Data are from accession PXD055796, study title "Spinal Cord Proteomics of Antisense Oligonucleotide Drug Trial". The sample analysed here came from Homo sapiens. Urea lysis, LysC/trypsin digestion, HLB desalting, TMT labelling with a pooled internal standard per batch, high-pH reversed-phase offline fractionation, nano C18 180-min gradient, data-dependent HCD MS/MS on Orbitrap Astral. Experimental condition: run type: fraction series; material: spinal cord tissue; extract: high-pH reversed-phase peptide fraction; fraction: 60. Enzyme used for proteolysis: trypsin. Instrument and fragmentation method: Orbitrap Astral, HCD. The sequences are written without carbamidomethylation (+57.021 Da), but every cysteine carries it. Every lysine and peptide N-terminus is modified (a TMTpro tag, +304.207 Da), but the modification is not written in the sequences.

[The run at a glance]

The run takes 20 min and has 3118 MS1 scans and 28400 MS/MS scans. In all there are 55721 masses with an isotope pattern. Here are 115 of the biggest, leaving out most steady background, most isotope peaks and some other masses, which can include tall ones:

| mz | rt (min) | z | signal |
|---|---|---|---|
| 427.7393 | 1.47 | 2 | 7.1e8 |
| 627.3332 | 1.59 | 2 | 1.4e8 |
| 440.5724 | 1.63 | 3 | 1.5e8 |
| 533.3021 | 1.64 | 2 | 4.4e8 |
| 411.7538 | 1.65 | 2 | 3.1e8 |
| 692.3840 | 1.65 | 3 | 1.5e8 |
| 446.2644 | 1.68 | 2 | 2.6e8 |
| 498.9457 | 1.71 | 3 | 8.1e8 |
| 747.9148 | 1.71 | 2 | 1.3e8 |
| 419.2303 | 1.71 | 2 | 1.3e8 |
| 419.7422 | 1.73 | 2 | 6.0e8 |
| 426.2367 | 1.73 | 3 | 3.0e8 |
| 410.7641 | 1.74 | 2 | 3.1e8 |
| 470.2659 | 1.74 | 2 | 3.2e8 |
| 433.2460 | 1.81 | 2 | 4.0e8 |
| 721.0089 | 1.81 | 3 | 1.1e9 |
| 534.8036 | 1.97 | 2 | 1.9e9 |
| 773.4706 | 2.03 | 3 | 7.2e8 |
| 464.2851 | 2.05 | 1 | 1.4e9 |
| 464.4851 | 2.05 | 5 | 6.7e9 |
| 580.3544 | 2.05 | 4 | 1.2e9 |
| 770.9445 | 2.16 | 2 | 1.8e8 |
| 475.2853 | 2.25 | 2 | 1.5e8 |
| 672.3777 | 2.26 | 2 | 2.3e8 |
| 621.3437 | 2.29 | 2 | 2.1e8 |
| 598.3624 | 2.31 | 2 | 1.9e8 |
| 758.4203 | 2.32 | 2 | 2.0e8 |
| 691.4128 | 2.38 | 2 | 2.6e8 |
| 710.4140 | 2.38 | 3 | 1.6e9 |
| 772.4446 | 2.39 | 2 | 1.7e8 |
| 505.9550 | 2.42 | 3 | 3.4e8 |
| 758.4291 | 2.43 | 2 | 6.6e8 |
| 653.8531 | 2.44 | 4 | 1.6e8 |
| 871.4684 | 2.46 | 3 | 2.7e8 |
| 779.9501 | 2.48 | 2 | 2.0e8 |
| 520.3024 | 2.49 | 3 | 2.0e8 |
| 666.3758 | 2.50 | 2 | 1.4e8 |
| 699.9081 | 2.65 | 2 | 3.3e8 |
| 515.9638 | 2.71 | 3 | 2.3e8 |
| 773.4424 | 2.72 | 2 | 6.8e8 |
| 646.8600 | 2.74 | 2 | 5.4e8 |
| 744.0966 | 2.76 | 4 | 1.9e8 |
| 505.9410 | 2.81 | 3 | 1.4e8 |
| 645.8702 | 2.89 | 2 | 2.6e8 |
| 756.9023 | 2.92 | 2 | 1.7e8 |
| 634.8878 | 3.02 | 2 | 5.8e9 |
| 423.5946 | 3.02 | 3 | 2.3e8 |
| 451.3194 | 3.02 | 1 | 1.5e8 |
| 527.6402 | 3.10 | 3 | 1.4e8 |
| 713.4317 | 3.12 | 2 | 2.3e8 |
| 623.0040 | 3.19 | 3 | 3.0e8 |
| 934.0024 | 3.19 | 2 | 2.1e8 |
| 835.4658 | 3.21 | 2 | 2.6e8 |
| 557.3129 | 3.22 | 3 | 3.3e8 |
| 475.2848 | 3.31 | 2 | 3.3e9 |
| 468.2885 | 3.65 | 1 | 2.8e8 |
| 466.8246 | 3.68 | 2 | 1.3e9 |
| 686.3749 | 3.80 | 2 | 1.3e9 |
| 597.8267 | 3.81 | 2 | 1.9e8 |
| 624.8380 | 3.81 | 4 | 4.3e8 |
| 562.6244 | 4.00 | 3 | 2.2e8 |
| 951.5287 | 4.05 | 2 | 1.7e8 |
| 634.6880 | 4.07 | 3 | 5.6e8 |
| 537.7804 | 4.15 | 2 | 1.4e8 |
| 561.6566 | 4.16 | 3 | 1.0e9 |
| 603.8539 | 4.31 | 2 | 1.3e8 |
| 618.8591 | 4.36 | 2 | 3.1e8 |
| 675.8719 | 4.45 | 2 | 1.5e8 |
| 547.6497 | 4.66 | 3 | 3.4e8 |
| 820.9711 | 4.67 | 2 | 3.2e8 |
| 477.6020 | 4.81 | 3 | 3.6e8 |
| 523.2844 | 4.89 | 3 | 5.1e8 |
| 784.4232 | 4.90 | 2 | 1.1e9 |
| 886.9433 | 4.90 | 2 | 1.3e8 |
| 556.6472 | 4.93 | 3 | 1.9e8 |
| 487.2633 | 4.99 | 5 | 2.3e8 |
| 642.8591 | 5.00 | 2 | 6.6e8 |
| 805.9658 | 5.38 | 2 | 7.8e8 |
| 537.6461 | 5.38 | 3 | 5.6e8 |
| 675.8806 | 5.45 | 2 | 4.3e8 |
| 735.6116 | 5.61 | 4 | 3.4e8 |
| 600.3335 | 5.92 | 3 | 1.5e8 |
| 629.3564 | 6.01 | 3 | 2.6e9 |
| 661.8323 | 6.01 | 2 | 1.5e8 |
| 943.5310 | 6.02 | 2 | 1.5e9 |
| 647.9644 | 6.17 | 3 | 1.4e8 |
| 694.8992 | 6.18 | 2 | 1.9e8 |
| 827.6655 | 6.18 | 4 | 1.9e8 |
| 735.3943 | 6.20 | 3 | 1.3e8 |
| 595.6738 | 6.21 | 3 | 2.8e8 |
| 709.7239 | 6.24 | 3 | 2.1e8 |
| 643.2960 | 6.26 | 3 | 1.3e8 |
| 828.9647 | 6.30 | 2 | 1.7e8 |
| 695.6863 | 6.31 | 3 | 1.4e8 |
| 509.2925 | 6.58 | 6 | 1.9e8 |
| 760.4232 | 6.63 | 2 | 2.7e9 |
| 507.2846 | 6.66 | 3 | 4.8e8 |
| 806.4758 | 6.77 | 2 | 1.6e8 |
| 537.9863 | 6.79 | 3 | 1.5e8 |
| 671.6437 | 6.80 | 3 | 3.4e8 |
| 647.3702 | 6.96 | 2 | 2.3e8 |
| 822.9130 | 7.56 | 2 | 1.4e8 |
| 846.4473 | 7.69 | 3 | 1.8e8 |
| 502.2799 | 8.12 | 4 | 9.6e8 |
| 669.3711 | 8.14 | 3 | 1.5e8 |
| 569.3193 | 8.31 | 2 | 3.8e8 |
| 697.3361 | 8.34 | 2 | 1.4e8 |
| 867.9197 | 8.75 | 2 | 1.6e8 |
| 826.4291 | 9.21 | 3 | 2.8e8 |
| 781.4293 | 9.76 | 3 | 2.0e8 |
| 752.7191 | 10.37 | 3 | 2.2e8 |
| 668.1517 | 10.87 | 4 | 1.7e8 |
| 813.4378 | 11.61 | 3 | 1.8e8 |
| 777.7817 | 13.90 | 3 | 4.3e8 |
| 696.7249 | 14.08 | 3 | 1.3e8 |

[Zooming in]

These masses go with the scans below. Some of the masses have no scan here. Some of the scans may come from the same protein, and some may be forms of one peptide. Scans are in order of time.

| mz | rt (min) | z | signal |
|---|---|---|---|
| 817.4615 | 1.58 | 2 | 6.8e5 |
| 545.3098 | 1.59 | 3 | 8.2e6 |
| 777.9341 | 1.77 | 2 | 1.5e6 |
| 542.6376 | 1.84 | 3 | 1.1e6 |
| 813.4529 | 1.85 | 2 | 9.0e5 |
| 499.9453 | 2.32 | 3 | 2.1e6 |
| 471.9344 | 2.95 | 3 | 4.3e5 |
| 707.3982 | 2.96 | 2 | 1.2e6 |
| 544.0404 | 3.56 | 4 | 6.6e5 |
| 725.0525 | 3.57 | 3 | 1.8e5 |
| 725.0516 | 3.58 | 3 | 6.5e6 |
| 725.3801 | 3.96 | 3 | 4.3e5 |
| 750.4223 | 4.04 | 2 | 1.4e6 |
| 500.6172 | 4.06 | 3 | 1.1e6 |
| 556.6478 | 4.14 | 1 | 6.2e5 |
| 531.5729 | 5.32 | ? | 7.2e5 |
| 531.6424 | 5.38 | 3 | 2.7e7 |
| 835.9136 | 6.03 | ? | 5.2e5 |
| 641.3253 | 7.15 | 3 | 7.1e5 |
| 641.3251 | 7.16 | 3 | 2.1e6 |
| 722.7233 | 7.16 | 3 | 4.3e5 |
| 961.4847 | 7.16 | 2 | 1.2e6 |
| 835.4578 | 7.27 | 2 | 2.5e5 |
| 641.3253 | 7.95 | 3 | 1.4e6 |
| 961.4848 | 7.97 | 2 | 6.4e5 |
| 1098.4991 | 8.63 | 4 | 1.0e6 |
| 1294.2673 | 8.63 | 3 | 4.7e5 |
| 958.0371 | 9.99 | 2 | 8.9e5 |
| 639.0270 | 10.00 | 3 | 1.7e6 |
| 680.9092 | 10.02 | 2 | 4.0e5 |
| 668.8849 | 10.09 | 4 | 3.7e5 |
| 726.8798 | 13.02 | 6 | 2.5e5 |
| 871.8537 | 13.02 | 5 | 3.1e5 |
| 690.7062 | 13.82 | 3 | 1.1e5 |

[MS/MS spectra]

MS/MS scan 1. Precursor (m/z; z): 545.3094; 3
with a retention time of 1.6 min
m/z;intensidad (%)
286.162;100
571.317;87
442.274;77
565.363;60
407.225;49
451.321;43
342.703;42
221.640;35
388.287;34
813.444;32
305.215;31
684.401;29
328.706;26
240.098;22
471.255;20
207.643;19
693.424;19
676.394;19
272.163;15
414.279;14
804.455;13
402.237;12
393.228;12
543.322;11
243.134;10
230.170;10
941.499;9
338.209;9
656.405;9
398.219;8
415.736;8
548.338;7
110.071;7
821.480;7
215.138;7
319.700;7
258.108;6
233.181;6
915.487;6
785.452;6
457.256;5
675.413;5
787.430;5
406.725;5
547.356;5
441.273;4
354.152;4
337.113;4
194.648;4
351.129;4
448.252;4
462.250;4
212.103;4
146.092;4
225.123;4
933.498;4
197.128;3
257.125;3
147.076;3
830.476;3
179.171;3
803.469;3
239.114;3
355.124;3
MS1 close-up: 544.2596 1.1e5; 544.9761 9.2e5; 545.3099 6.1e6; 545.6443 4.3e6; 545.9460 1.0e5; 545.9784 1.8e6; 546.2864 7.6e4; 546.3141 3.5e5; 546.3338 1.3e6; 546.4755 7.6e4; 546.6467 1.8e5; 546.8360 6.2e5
Peptide call: HELEQQNK (confidence 99%)
Protein: Neurofilament light polypeptide (NEFL, P07196)
Peaks accounted for:
286.162 b2^2+
571.317 b2
442.274 b1
565.363 y2
407.225 b4^2+
451.321 y1
342.703 b3^2+
221.640 b1^2+
813.444 b4
305.215 cleaved tag
684.401 b3
240.098 EQ-18 internal
471.255 b5^2+
693.424 y3
676.394 y3-17
414.279 a1
804.455 y4-17
543.322 a2
243.134 EL internal
941.499 b5
656.405 a3
398.219 b4-18^2+
548.338 y2-17
110.071 imm H
821.480 y4
215.138 EL-28 internal
258.108 EQ internal
785.452 a4
675.413 y3-18
547.356 y2-18
462.250 b5-18^2+
225.123 EL-18 internal
933.498 y5-17
257.125 QQ internal
803.469 y4-18

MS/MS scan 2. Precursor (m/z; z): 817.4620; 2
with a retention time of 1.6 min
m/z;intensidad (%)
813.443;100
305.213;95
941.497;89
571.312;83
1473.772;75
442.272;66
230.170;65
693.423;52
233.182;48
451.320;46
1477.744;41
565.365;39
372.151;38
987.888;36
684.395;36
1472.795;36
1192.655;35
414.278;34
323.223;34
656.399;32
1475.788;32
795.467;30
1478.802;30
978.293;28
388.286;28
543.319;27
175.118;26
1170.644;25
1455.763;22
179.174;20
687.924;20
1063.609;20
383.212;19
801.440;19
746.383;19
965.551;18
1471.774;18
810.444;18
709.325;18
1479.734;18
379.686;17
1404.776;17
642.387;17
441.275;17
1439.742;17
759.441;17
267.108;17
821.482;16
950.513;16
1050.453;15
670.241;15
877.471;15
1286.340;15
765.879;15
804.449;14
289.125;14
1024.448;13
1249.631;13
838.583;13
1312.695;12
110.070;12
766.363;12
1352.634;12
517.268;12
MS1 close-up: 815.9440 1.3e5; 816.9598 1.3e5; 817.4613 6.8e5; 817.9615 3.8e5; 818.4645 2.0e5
The same neutral mass as scan 1, at another charge and at about the same time. Recurring here: scan 1's b2, b3, b4, b5, y1, y2, y3 and y4.
Peptide call: HELEQQNK (confidence 99%)
Protein: Neurofilament light polypeptide (NEFL, P07196)
Peaks accounted for:
813.443 b4
305.213 cleaved tag
941.497 b5
571.312 b2
442.272 b1
693.423 y3
451.320 y1
565.365 y2
684.395 b3
1192.655 y7
414.278 a1
656.399 a3
543.319 a2
1063.609 y6
821.482 y4
950.513 y5
804.449 y4-17
110.070 imm H

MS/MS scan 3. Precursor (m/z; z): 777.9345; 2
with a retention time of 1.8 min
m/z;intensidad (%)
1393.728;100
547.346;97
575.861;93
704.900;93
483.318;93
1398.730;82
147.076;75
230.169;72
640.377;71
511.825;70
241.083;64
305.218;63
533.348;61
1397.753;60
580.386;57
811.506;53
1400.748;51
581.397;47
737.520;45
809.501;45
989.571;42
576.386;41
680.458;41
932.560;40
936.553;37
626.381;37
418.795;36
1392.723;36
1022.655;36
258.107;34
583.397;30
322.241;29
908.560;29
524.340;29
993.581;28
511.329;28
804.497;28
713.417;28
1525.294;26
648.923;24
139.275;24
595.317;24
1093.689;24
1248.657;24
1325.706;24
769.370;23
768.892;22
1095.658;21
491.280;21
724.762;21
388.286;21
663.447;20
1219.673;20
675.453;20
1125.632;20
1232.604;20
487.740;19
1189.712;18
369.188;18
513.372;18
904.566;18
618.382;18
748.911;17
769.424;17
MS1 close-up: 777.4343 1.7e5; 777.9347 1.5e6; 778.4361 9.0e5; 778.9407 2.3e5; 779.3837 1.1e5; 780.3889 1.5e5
Peptide call: KVEGAGEEQ (confidence 98%)
Protein: Neurofilament light polypeptide (NEFL, P07196)
Peaks accounted for:
547.346 b5^2+
575.861 b6^2+
704.900 b8^2+
147.076 y1
640.377 b7^2+
511.825 b4^2+
737.520 b1
1022.655 b4
258.107 y2-18
1093.689 b5
769.424 parent-17^2+

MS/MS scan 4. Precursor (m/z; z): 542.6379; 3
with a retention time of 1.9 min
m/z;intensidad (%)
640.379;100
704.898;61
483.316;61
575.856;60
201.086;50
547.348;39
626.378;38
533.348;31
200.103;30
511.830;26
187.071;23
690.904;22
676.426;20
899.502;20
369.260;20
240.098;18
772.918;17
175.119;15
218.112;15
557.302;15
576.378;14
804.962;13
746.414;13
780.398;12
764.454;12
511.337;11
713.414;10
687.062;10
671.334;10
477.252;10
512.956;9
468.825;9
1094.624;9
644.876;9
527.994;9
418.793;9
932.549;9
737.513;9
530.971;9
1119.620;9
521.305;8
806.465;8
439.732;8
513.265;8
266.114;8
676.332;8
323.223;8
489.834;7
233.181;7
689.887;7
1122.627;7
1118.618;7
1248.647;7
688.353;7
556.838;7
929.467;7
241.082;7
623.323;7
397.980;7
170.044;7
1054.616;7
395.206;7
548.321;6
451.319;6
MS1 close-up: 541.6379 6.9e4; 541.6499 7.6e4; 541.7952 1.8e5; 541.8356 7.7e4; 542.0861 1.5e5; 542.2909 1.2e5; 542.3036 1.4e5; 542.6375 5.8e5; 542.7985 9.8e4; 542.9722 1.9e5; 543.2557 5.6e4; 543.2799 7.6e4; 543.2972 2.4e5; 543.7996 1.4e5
Relative to scan 3, the neutral mass is about 71.04 Da heavier. The peaks in common include that scan's b1, b4^2+, b5^2+, b6^2+, b7^2+ and b8^2+. Moved by the same mass: that scan's y1 to 218.112 (y2 here).
Peptide call: KVEGAGEEQA (confidence 99%)
Protein: Neurofilament light polypeptide (NEFL, P07196)
Peaks accounted for:
640.379 b7^2+
704.898 b8^2+
483.316 b3^2+
575.856 b6^2+
201.086 y2-17
547.348 b5^2+
200.103 y2-18
511.830 b4^2+
187.071 EG internal
369.260 b1^2+
218.112 y2
418.793 b2^2+
737.513 b1

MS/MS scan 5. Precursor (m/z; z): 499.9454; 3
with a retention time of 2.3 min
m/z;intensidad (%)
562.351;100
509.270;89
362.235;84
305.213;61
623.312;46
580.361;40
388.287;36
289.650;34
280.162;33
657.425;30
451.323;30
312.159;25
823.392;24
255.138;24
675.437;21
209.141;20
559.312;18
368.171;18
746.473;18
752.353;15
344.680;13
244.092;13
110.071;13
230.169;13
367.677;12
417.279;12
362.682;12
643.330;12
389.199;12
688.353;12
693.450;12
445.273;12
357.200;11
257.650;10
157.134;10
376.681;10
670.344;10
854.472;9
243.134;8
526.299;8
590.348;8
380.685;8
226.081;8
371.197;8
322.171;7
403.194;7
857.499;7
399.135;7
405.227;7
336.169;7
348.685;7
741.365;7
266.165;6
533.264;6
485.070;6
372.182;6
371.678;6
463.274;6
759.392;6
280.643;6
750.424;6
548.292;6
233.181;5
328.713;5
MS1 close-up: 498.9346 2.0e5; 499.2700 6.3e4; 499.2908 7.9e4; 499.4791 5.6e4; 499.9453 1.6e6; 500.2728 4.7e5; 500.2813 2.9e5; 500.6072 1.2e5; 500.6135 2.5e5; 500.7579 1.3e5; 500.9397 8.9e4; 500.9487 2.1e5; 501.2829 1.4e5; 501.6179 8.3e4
Peptide call: GM(+15.99)NEALE(-18.01)K (confidence 70%); none of these (confidence 30%)
Protein: Neurofilament light polypeptide (NEFL, P07196), if the peptide is right
Peaks accounted for:
562.351 y2
509.270 b2
362.235 b1
305.213 cleaved tag
623.312 b3
657.425 y3-18
451.323 y1
823.392 b5
675.437 y3
559.312 b3-64
746.473 y4
752.353 b4
244.092 NE internal
688.353 b4-64
445.273 b2-64
226.081 NE-18 internal
857.499 y5-18
759.392 b5-64

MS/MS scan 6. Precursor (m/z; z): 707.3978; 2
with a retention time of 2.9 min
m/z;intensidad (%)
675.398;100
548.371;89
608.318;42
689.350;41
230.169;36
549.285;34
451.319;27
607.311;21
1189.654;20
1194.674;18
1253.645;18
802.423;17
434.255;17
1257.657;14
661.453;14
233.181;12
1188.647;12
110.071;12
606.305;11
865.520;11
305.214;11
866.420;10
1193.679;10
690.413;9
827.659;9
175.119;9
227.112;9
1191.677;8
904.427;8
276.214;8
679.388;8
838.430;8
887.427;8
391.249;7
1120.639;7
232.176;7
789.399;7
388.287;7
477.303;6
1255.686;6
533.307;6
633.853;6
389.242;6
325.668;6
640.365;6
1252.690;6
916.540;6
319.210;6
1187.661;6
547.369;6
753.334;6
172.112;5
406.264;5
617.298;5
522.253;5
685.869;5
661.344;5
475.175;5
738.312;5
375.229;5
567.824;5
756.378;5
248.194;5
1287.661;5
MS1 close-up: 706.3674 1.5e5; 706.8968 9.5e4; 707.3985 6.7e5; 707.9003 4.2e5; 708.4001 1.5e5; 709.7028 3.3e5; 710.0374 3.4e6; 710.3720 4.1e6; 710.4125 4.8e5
Peptide call: EDGM(+15.99)LPK (confidence 99%)
Protein: Neuronal cell adhesion molecule (NRCAM, Q92823)
Peaks accounted for:
675.398 parent-64^2+
548.371 y2
549.285 b2
451.319 y1
802.423 b5-64
434.255 b1
661.453 y3
606.305 b3
865.520 y5
305.214 cleaved tag
866.420 b5
838.430 a5
916.540 y6-64
753.334 b4
406.264 a1

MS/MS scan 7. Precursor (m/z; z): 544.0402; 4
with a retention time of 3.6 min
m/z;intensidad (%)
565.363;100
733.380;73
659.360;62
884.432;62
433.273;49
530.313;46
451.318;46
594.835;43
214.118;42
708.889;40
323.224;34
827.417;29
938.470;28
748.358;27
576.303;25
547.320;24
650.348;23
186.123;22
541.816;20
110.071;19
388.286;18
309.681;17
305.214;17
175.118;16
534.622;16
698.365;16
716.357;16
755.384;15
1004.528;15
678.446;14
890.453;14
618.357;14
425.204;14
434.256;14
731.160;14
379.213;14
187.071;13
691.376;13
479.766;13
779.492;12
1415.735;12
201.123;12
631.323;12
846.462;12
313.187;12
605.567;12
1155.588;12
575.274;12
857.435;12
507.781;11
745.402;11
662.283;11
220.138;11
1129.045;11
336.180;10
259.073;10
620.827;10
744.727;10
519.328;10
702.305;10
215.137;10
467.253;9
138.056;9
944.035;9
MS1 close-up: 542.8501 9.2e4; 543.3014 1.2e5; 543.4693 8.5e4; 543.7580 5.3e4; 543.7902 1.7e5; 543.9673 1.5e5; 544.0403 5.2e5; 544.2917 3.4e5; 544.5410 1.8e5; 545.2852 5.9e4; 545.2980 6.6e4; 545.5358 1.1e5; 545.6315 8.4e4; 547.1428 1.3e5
Peptide call: QNADISAM(+15.99)QDTINK (confidence 99%)
Protein: Neurofilament light polypeptide (NEFL, P07196)
Peaks accounted for:
565.363 y2
733.380 b4
433.273 b1
451.318 y1
576.303 y7-18^2+
547.320 b2
305.214 cleaved tag
716.357 b4-17
1004.528 b7
678.446 y3
618.357 b3
779.492 y4
846.462 b5
620.827 y8^2+
519.328 a2

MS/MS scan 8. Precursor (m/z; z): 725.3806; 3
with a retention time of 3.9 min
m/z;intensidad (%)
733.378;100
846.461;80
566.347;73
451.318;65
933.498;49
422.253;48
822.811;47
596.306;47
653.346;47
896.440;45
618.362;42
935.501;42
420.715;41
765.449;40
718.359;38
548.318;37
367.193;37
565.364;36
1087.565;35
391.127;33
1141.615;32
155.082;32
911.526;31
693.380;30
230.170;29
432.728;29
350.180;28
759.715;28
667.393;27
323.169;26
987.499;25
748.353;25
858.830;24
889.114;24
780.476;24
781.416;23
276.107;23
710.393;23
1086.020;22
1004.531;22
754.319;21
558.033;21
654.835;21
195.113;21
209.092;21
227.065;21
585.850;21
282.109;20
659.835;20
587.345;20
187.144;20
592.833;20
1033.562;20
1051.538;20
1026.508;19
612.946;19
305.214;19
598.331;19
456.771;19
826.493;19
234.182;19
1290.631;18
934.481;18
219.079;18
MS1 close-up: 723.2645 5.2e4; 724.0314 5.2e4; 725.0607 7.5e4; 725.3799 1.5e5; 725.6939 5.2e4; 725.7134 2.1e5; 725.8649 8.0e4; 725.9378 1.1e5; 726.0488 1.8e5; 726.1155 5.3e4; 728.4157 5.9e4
Relative to scan 7, the neutral mass is about 0.99 Da heavier. The peaks in common include scan 7's b4, b5, b7 and y1. Shifted by that mass: scan 7's y2 to 566.347, y4 to 780.476.
Peptide call: QNADISAM(+15.99)QDTIN(+0.98)K (confidence 95%)
Protein: Neurofilament light polypeptide (NEFL, P07196)
Peaks accounted for:
733.378 b4
846.461 b5
566.347 y2
451.318 y1
933.498 b6
1087.565 parent^2+
391.127 M(+15.99)QD internal
987.499 b7-17
780.476 y4
1004.531 b7
305.214 cleaved tag

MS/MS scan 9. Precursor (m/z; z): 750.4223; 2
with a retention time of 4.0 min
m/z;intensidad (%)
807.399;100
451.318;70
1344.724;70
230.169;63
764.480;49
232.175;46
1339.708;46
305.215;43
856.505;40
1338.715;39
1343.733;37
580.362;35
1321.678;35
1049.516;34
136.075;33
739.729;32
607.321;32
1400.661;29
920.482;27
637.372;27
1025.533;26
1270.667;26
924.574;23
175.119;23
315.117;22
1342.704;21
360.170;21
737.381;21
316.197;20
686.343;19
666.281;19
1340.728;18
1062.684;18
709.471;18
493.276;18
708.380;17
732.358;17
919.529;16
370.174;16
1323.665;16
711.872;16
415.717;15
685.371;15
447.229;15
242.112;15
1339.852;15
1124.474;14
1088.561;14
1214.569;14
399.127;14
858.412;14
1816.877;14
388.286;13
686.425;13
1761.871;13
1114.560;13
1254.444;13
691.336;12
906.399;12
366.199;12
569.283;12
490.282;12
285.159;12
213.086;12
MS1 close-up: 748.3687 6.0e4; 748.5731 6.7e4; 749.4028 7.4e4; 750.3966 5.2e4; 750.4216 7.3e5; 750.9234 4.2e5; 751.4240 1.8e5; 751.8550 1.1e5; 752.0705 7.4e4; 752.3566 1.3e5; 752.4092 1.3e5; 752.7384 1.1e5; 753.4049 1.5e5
Peptide call: GMNEALEK (confidence 99%)
Protein: Neurofilament light polypeptide (NEFL, P07196)
Peaks accounted for:
807.399 b5
451.318 y1
764.480 y4
305.215 cleaved tag
580.362 y2
1049.516 b7
607.321 b3
920.482 b6
493.276 b2

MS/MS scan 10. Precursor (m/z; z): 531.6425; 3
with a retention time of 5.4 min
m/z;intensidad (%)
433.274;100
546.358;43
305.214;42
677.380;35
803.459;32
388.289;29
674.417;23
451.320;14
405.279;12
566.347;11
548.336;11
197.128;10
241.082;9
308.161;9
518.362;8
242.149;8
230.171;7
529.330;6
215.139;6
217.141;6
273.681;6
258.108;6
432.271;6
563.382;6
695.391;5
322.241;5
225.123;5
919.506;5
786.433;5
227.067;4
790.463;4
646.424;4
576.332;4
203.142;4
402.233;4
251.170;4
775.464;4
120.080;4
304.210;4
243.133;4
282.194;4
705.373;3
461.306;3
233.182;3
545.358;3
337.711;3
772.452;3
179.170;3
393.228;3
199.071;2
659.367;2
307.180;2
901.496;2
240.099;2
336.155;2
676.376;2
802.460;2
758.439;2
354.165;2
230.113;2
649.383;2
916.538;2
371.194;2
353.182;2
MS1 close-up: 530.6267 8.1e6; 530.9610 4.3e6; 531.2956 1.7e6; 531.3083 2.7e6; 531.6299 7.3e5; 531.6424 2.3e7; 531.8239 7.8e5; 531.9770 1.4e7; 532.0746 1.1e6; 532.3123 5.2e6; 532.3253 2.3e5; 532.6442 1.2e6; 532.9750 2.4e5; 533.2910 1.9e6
Peptide call: QLQELE(-18.01)DK (confidence 75%); QLQELED(-18.01)K (confidence 10%)
Protein: Neurofilament light polypeptide (NEFL, P07196)
Peaks accounted for (first sequence):
433.274 b1
546.358 b2
305.214 cleaved tag
677.380 y3
803.459 b4
674.417 b3
451.320 y1
405.279 a1
566.347 y2
548.336 y2-18
197.128 LE(-18.01)-28 internal
518.362 a2
242.149 LQ internal
529.330 b2-17
215.139 EL-28 internal
258.108 QE internal
225.123 LE(-18.01) internal
919.506 y5
786.433 b4-17
227.067 E(-18.01)D internal
790.463 y4
646.424 a3
775.464 a4
243.133 EL internal
772.452 y4-18
199.071 E(-18.01)D-28 internal
659.367 y3-18
901.496 y5-18
240.099 QE-18 internal
336.155 ELE(-18.01)-18 internal
354.165 ELE(-18.01) internal
230.113 QE-28 internal
916.538 b5
371.194 LQE internal
353.182 LQE-18 internal

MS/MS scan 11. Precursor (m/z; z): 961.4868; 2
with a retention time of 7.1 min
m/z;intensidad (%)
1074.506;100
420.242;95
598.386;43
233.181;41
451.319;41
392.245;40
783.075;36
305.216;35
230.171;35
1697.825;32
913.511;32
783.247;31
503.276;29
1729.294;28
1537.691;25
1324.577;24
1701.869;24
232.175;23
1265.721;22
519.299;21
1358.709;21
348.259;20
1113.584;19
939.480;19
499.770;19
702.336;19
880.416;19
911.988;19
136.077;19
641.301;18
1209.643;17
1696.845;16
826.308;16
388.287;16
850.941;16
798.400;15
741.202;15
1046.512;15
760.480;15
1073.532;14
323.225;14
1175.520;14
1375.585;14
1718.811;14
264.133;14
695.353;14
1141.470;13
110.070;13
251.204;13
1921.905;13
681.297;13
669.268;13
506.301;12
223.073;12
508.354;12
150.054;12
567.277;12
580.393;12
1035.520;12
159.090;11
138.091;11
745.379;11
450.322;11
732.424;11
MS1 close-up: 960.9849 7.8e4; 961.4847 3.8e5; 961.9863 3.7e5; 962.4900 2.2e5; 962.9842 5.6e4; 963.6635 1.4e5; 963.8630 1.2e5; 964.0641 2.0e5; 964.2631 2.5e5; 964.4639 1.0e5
Peptide call: N(+0.98)M(+15.99)QNAEEWFK (confidence 99%)
Protein: Neurofilament light polypeptide (NEFL, P07196)
Peaks accounted for:
1074.506 b7-64
420.242 b1
598.386 y2
451.319 y1
392.245 a1
305.216 cleaved tag
913.511 y4
503.276 b2-64
1324.577 b8
1113.584 y6
880.416 b5
567.277 b2
159.090 imm W
745.379 b4-64

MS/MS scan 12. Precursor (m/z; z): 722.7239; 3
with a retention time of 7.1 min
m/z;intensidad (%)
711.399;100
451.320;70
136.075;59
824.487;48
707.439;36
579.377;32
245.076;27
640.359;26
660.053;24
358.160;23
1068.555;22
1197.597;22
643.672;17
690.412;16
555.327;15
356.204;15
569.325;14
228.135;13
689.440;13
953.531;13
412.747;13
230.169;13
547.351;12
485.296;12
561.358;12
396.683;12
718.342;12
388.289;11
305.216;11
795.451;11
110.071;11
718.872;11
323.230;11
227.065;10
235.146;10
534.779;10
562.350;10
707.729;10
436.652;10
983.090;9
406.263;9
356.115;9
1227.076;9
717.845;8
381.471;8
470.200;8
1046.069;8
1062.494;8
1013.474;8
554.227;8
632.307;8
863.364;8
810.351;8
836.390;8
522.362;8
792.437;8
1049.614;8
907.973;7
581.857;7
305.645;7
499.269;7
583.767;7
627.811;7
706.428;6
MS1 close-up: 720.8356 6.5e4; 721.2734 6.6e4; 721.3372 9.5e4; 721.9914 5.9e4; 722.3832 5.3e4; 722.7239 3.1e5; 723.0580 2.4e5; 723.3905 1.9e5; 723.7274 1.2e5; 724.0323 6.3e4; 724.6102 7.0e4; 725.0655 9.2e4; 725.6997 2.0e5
Peptide call: TYAAIEDEYVQQK (confidence 99%)
Protein: Apolipoprotein L3 (APOL3, O95236)
Peaks accounted for:
711.399 b4
451.320 y1
136.075 imm Y
824.487 b5
707.439 y3
579.377 y2
245.076 ED internal
640.359 b3
358.160 IED internal
1068.555 b7
1197.597 b8
690.412 y3-17
569.325 b2
228.135 VQ internal
953.531 b6
485.296 y5^2+
305.216 cleaved tag
227.065 ED-18 internal
562.350 y2-17
406.263 b1

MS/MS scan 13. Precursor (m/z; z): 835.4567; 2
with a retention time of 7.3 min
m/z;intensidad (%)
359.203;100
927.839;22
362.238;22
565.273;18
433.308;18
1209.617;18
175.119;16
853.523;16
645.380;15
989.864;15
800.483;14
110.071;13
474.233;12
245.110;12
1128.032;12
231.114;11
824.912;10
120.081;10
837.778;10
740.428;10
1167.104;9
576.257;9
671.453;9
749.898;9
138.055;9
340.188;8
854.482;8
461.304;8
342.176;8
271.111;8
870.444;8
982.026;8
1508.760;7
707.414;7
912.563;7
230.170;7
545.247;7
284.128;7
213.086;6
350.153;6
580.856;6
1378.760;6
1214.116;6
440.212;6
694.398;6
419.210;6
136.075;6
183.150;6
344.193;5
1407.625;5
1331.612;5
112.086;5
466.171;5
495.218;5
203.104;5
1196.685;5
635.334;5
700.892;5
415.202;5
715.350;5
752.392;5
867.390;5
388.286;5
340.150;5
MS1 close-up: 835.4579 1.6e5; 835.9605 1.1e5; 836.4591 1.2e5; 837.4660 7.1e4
Peptide call: GVPIEIAPDDPSR (confidence 99%)
Protein: Neuronal cell adhesion molecule (NRCAM, Q92823)
Peaks accounted for:
359.203 y3
362.238 b1
433.308 a2
1209.617 y11
175.119 y1
800.483 b5
474.233 y4
671.453 b4
340.188 PIE internal
461.304 b2
342.176 y3-17
870.444 y8
284.128 APD internal
112.086 imm R-17
1196.685 b9

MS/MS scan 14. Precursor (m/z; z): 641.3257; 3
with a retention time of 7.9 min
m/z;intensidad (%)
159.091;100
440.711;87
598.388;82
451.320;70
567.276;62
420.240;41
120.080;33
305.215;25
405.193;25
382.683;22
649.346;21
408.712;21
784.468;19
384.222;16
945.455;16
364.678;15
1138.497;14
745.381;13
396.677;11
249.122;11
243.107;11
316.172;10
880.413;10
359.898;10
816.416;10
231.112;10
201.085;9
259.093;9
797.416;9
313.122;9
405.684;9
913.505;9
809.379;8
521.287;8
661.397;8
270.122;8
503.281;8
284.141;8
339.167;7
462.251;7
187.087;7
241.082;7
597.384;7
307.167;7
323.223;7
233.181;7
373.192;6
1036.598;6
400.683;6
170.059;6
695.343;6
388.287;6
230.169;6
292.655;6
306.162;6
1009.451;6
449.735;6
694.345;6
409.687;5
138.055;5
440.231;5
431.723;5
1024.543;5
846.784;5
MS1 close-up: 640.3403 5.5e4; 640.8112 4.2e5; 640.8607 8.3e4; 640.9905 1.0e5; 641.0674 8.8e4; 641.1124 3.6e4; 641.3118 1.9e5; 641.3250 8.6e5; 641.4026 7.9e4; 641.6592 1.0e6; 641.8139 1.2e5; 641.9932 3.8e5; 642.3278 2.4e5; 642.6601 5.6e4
Same neutral mass as scan 11, at another charge. Shared peaks include that scan's b1, b2, b5, y1, y2 and y4.
Peptide call: N(+0.98)M(+15.99)QNAEEWFK (confidence 99%)
Protein: Neurofilament light polypeptide (NEFL, P07196)
Peaks accounted for:
159.091 imm W
598.388 y2
451.320 y1
567.276 b2
420.240 b1
120.080 imm F
305.215 cleaved tag
784.468 y3
384.222 y3-17^2+
945.455 b6-64
1138.497 b7
745.381 b4-64
243.107 QN internal
880.413 b5
816.416 b5-64
201.085 AE internal
259.093 EE internal
913.505 y4
809.379 b4
503.281 b2-64
241.082 EE-18 internal
695.343 b3
1009.451 b6
1024.543 y5-18

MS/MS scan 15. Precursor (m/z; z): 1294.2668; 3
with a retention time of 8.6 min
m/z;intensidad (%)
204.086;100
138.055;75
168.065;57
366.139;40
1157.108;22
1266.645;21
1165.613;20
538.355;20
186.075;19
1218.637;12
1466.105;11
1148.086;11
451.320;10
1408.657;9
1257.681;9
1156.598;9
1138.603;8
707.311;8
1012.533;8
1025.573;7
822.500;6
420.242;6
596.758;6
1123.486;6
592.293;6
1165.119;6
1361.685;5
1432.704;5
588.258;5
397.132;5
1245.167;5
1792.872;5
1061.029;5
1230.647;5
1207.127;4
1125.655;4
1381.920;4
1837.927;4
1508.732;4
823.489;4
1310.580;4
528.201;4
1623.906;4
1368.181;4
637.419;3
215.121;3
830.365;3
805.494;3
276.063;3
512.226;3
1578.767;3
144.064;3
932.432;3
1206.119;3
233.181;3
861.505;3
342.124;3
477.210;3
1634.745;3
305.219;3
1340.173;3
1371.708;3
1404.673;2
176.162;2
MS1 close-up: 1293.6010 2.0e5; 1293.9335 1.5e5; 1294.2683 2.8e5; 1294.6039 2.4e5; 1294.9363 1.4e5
Peptide call: DGDDEWTSVVVANVSK, glycosylated (about 1550 Da of glycan, composition uncertain), taking the precursor as the M+2 isotope peak (confidence 90%)
Protein: Neuronal cell adhesion molecule (NRCAM, Q92823)
Peaks accounted for:
204.086 ox HexNAc
138.055 ox HexNAc fragment
168.065 ox HexNAc-2H2O
366.139 ox HexHexNAc
1266.645 Y1^2+
538.355 y2
186.075 ox HexNAc-H2O
451.320 y1
1408.657 b10
707.311 b4
822.500 y5
420.242 b1
1123.486 b7
592.293 b3
1165.119 Y0^2+
1368.181 Y2^2+
637.419 y3
1578.767 b12
144.064 ox HexNAc fragment

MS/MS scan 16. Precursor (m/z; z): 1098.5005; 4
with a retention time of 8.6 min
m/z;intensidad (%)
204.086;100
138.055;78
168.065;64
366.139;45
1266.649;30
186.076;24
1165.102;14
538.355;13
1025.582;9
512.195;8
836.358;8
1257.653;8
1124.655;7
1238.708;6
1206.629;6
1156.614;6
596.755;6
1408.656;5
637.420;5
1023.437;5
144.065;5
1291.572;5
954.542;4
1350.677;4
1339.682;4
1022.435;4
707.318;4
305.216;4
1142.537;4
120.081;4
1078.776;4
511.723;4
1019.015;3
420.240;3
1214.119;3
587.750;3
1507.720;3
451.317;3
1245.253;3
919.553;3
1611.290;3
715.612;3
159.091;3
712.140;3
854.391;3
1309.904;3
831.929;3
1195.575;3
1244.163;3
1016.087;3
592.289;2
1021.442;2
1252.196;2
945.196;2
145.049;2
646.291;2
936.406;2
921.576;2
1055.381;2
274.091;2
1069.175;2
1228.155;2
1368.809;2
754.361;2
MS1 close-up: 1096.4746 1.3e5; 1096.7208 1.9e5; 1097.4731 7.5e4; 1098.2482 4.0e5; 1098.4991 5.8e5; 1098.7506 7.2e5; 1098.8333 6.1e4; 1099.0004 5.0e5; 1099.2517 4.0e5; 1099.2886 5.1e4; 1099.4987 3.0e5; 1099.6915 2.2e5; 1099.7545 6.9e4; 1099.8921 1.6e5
Peptide call: DGDDEWTSVVVANVSK, glycosylated (about 2061 Da of glycan, composition uncertain), taking the precursor as the M+1 isotope peak (confidence 90%)
Protein: Neuronal cell adhesion molecule (NRCAM, Q92823)
Peaks accounted for:
204.086 ox HexNAc
138.055 ox HexNAc fragment
168.065 ox HexNAc-2H2O
366.139 ox HexHexNAc
1266.649 Y1^2+
186.076 ox HexNAc-H2O
1165.102 Y0^2+
538.355 y2
512.195 ox HexHexNAcFuc
836.358 b5
1408.656 b10
637.420 y3
1023.437 b6 iso1
144.065 ox HexNAc fragment
1291.572 b9-18
1339.682 Y1+Fuc^2+
1022.435 b6
707.318 b4
305.216 cleaved tag
420.240 b1
1507.720 b11
451.317 y1
1611.290 Y5^2+
159.091 imm W
592.289 b3
921.576 y6

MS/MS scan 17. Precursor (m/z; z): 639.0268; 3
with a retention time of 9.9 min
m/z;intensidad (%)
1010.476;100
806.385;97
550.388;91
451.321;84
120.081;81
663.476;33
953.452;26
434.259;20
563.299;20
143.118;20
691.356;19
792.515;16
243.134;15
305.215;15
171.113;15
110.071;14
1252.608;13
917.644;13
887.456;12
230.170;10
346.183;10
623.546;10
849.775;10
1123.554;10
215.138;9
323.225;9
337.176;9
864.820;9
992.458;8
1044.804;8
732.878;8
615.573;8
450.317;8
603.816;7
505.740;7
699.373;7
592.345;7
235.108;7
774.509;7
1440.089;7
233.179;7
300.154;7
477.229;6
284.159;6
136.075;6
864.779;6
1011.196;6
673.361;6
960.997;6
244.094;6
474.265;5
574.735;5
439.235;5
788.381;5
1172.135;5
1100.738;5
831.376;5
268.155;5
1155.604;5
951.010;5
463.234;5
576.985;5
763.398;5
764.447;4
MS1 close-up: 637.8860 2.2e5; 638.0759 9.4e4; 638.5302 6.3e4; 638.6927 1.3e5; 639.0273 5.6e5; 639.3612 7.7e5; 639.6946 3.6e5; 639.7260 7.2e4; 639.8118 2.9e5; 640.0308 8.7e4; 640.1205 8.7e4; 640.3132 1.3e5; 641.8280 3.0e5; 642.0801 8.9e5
Peptide call: EEQDFGIEIVK (confidence 99%)
Protein: Protein cereblon (CRBN, Q96SW2)
Peaks accounted for:
1010.476 b6
806.385 b4
550.388 y2
451.321 y1
120.081 imm F
663.476 y3
953.452 b5
434.259 b1
563.299 b2
143.118 GI-28 internal
691.356 b3
792.515 y4
243.134 IE internal
305.215 cleaved tag
171.113 GI internal
1252.608 b8
1123.554 b7
215.138 IE-28 internal
992.458 b6-18
774.509 y4-18
300.154 GIE internal
244.094 QD internal
788.381 b4-18

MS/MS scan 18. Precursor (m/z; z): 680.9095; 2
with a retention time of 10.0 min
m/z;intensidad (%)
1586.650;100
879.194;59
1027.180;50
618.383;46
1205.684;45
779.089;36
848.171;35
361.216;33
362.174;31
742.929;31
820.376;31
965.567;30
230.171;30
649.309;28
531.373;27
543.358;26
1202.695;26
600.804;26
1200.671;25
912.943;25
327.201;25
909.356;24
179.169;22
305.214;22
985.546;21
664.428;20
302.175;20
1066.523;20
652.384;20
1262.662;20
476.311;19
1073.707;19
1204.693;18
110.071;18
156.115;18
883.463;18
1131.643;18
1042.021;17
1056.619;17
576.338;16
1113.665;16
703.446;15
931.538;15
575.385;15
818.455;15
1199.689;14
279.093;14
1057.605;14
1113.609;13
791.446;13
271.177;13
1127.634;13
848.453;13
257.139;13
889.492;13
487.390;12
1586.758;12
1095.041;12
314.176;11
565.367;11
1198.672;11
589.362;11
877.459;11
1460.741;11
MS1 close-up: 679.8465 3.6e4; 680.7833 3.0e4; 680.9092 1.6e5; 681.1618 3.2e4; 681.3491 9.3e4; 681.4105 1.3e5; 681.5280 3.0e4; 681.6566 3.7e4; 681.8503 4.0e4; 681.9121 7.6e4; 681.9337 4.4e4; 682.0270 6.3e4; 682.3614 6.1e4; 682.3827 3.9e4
Peptide call: ALEAELAALR (confidence 90%)
Protein: Alpha-internexin (INA, Q16352)
Peaks accounted for:
618.383 b3
543.358 y5
305.214 cleaved tag
931.538 b6
818.455 b5
271.177 y2-17

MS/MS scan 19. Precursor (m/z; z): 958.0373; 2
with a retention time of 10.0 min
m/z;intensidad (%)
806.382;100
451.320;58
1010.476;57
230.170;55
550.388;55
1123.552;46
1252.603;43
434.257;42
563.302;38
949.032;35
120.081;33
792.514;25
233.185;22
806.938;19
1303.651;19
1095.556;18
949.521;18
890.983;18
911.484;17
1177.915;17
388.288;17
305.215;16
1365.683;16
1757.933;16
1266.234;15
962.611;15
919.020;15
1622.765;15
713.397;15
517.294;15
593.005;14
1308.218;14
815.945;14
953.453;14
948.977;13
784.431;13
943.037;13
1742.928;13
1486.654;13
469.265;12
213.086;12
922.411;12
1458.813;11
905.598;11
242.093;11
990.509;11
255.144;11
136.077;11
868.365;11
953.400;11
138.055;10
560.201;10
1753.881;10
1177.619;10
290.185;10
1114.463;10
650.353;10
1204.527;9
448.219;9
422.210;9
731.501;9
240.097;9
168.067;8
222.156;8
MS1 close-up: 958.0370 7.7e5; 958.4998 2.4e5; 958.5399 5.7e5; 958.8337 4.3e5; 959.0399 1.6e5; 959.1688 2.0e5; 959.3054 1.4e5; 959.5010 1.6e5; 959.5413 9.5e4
Same neutral mass as scan 17, at another charge and at about the same time. Shared peaks include that scan's b4, b5, b6, b7, b8, y1, y2 and y4.
Peptide call: EEQDFGIEIVK (confidence 99%)
Protein: Protein cereblon (CRBN, Q96SW2)
Peaks accounted for:
806.382 b4
451.320 y1
1010.476 b6
550.388 y2
1123.552 b7
1252.603 b8
434.257 b1
563.302 b2
949.032 parent-18^2+
120.081 imm F
792.514 y4
1095.556 a7
949.521 parent-17^2+
305.215 cleaved tag
1365.683 b9
962.611 y6
953.453 b5
905.598 y5

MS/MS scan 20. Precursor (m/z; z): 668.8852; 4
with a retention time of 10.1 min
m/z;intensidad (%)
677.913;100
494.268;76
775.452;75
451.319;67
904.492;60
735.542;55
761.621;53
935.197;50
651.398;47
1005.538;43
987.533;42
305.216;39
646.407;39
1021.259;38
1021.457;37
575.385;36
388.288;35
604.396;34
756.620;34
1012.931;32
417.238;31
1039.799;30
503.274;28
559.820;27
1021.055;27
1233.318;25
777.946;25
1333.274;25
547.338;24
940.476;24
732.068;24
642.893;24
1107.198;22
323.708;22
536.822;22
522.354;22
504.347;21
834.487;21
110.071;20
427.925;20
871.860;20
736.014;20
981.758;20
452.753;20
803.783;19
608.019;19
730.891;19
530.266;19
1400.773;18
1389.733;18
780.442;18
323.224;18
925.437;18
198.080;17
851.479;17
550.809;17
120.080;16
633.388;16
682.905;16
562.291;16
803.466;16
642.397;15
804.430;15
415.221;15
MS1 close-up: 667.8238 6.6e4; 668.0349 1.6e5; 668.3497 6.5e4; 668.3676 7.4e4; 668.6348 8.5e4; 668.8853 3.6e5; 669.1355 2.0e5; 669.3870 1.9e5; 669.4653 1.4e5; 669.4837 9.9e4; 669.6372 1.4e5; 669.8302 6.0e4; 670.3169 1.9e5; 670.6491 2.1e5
Peptide call: IEVEETIEAAKAEEAK (confidence 99%)
Protein: Neurofilament light polypeptide (NEFL, P07196)
Peaks accounted for:
677.913 y7^2+
775.452 b4
451.319 y1
904.492 b5
651.398 y3
1005.538 b6
987.533 b6-18
305.216 cleaved tag
646.407 b3
575.385 AAK internal
417.238 y5-18^2+
777.946 y9^2+
547.338 b2
522.354 y2
504.347 y2-18
834.487 y10^2+
1389.733 b10
780.442 y4
851.479 y5
633.388 y3-18
642.397 y6^2+
415.221 TIEA internal

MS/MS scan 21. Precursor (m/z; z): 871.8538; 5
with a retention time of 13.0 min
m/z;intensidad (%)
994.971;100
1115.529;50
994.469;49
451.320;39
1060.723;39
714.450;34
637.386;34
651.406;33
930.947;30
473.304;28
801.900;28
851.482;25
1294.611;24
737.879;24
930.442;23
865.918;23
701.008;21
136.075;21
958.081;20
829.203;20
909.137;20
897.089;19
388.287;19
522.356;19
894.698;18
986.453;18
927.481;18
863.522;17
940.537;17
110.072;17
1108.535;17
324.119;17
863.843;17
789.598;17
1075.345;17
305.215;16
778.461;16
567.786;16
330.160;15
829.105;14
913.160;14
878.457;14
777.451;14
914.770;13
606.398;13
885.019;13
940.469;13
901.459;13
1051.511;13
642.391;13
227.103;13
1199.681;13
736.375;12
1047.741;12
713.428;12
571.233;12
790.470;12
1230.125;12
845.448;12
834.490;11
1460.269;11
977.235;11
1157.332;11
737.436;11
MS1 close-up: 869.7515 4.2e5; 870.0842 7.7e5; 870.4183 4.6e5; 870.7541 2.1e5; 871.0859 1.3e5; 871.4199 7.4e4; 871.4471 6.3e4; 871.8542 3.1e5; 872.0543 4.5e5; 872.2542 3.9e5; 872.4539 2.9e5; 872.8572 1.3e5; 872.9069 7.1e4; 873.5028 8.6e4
Against scan 20, this peptide measures about 1682.72 Da heavier. Recurring here: scan 20's y1, y2, y3, y5, y6^2+ and y10^2+.
Peptide call: SFPSYYTSHVQEEQIEVEETIEAAKAEEAK (confidence 90%)
Protein: Neurofilament light polypeptide (NEFL, P07196)
Peaks accounted for:
994.971 b14^2+ iso1
1115.529 b16^2+
994.469 b14^2+
451.320 y1
651.406 y3
930.947 b13^2+ iso1
851.482 y5
930.442 b13^2+
865.918 b12^2+
136.075 imm Y
522.356 y2
940.537 y12-18^2+
110.072 imm H
305.215 cleaved tag
885.019 y11^2+
642.391 y6^2+
713.428 y8^2+
834.490 y10^2+

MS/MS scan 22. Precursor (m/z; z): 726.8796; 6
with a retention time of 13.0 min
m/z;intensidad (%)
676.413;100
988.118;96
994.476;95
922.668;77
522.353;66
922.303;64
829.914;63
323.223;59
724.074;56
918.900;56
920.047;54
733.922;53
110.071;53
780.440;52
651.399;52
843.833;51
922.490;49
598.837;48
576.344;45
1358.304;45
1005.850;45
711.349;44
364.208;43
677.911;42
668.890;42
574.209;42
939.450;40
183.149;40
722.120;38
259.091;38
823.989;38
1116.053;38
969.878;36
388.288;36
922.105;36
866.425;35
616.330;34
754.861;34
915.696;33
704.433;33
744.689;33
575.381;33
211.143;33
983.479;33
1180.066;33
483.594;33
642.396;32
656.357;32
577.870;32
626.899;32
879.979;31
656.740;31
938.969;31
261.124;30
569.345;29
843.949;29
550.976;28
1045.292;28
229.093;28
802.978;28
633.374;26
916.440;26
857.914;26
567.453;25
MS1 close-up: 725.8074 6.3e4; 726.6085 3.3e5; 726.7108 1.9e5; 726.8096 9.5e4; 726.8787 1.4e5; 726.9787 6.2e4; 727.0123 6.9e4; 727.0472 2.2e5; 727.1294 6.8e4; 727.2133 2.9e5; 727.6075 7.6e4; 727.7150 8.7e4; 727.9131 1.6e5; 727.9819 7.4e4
Peptide call: SFPSYYTSHVQEEQIEVEETIEAAKAEEAK with an M+1 precursor (confidence 60%); none of these (confidence 40%)
Protein: Neurofilament light polypeptide (NEFL, P07196), if the peptide is right
Peaks accounted for:
994.476 b14^2+
522.353 y2
110.071 imm H
780.440 y4
651.399 y3
677.911 y7^2+
704.433 y8-18^2+
642.396 y6^2+
633.374 y12^3+

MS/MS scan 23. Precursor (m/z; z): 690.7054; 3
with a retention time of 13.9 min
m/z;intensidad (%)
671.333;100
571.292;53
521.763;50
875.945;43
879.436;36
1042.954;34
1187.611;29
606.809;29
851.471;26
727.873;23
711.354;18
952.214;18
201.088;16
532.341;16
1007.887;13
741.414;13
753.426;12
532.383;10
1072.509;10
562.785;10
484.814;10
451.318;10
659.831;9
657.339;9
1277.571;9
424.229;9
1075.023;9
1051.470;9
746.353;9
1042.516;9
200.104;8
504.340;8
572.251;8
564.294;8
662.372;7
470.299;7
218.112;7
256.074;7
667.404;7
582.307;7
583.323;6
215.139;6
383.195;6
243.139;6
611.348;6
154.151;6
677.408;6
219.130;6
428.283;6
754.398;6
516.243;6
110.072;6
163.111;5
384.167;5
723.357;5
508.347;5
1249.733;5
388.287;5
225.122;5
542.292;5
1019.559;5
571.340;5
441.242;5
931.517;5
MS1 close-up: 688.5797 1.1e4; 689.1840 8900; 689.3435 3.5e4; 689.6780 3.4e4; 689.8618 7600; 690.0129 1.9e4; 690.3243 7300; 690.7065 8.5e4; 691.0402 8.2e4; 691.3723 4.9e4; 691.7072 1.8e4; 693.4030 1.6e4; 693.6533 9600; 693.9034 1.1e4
Peptide call: QVHDEEVAELLATLQA (confidence 85%); none of these (confidence 15%)
Protein: Alpha-internexin (INA, Q16352)
Peaks accounted for:
671.333 b9^2+
571.292 b7^2+
521.763 b6^2+
606.809 b8^2+
727.873 b10^2+
201.088 y2-17
532.341 b2
562.785 b7-17^2+
1042.516 b6
200.104 y2-18
504.340 a2
218.112 y2
110.072 imm H

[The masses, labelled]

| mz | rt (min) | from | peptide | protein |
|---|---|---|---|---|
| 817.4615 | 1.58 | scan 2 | HELEQQNK | NEFL |
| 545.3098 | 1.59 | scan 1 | HELEQQNK | NEFL |
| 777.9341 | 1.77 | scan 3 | KVEGAGEEQ | NEFL |
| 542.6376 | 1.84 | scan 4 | KVEGAGEEQA | NEFL |
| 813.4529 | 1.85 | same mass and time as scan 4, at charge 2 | KVEGAGEEQA | NEFL |
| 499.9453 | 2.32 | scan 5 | GM(+15.99)NEALE(-18.01)K (uncertain) | NEFL, if the peptide is right |
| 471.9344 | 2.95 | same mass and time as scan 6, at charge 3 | EDGM(+15.99)LPK | NRCAM |
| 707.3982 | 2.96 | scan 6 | EDGM(+15.99)LPK | NRCAM |
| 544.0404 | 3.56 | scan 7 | QNADISAM(+15.99)QDTINK | NEFL |
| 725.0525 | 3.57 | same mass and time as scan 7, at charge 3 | QNADISAM(+15.99)QDTINK | NEFL |
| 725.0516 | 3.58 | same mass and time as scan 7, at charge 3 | QNADISAM(+15.99)QDTINK | NEFL |
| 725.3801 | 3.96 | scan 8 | QNADISAM(+15.99)QDTIN(+0.98)K | NEFL |
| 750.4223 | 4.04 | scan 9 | GMNEALEK | NEFL |
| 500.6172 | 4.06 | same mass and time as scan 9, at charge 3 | GMNEALEK | NEFL |
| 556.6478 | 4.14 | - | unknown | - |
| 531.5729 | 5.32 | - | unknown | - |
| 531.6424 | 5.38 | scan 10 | QLQELE(-18.01)DK (site uncertain) | NEFL |
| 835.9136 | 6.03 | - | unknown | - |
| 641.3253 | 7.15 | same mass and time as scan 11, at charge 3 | N(+0.98)M(+15.99)QNAEEWFK | NEFL |
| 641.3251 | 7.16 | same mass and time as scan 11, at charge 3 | N(+0.98)M(+15.99)QNAEEWFK | NEFL |
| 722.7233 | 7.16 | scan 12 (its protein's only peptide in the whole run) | TYAAIEDEYVQQK | APOL3 (rests on one peptide) |
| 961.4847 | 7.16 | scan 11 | N(+0.98)M(+15.99)QNAEEWFK | NEFL |
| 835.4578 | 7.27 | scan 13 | GVPIEIAPDDPSR | NRCAM |
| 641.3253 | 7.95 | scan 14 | N(+0.98)M(+15.99)QNAEEWFK | NEFL |
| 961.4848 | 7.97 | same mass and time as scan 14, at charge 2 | N(+0.98)M(+15.99)QNAEEWFK | NEFL |
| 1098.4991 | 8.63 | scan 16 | DGDDEWTSVVVANVSK, glycosylated (about 2061 Da of glycan, composition uncertain), taking the precursor as the M+1 isotope peak | NRCAM |
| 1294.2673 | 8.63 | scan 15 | DGDDEWTSVVVANVSK plus an N-glycan near 1550 Da; its composition is open, taking the precursor as the M+2 isotope peak | NRCAM |
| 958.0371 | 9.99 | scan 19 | EEQDFGIEIVK | CRBN |
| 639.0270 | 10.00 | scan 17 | EEQDFGIEIVK | CRBN |
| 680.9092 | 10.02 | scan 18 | ALEAELAALR | INA |
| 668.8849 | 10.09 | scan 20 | IEVEETIEAAKAEEAK | NEFL |
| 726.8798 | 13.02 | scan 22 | SFPSYYTSHVQEEQIEVEETIEAAKAEEAK with an M+1 precursor (uncertain) | NEFL, if the peptide is right |
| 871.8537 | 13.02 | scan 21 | SFPSYYTSHVQEEQIEVEETIEAAKAEEAK | NEFL |
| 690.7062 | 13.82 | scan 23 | QVHDEEVAELLATLQA | INA |

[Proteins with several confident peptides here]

- Scans 1, 2, 3, 4, 7, 8, 9, 10, 11, 14, 20 and 21: 9 peptides of Neurofilament light polypeptide (NEFL, P07196). These scans cover residues 109-116, 272-281, 324-353, 438-467 and 529-538 of its 543 residues. Scans 5 and 22 may belong here too.
- Scans 6, 13, 15 and 16: 3 peptides of Neuronal cell adhesion molecule (NRCAM, Q92823). These scans cover residues 307-313, 398-410 and 790-805 of its 1304 residues.
- Scans 18 and 23: 2 peptides of Alpha-internexin (INA, Q16352). These scans cover residues 121-130 and 229-244 of its 499 residues.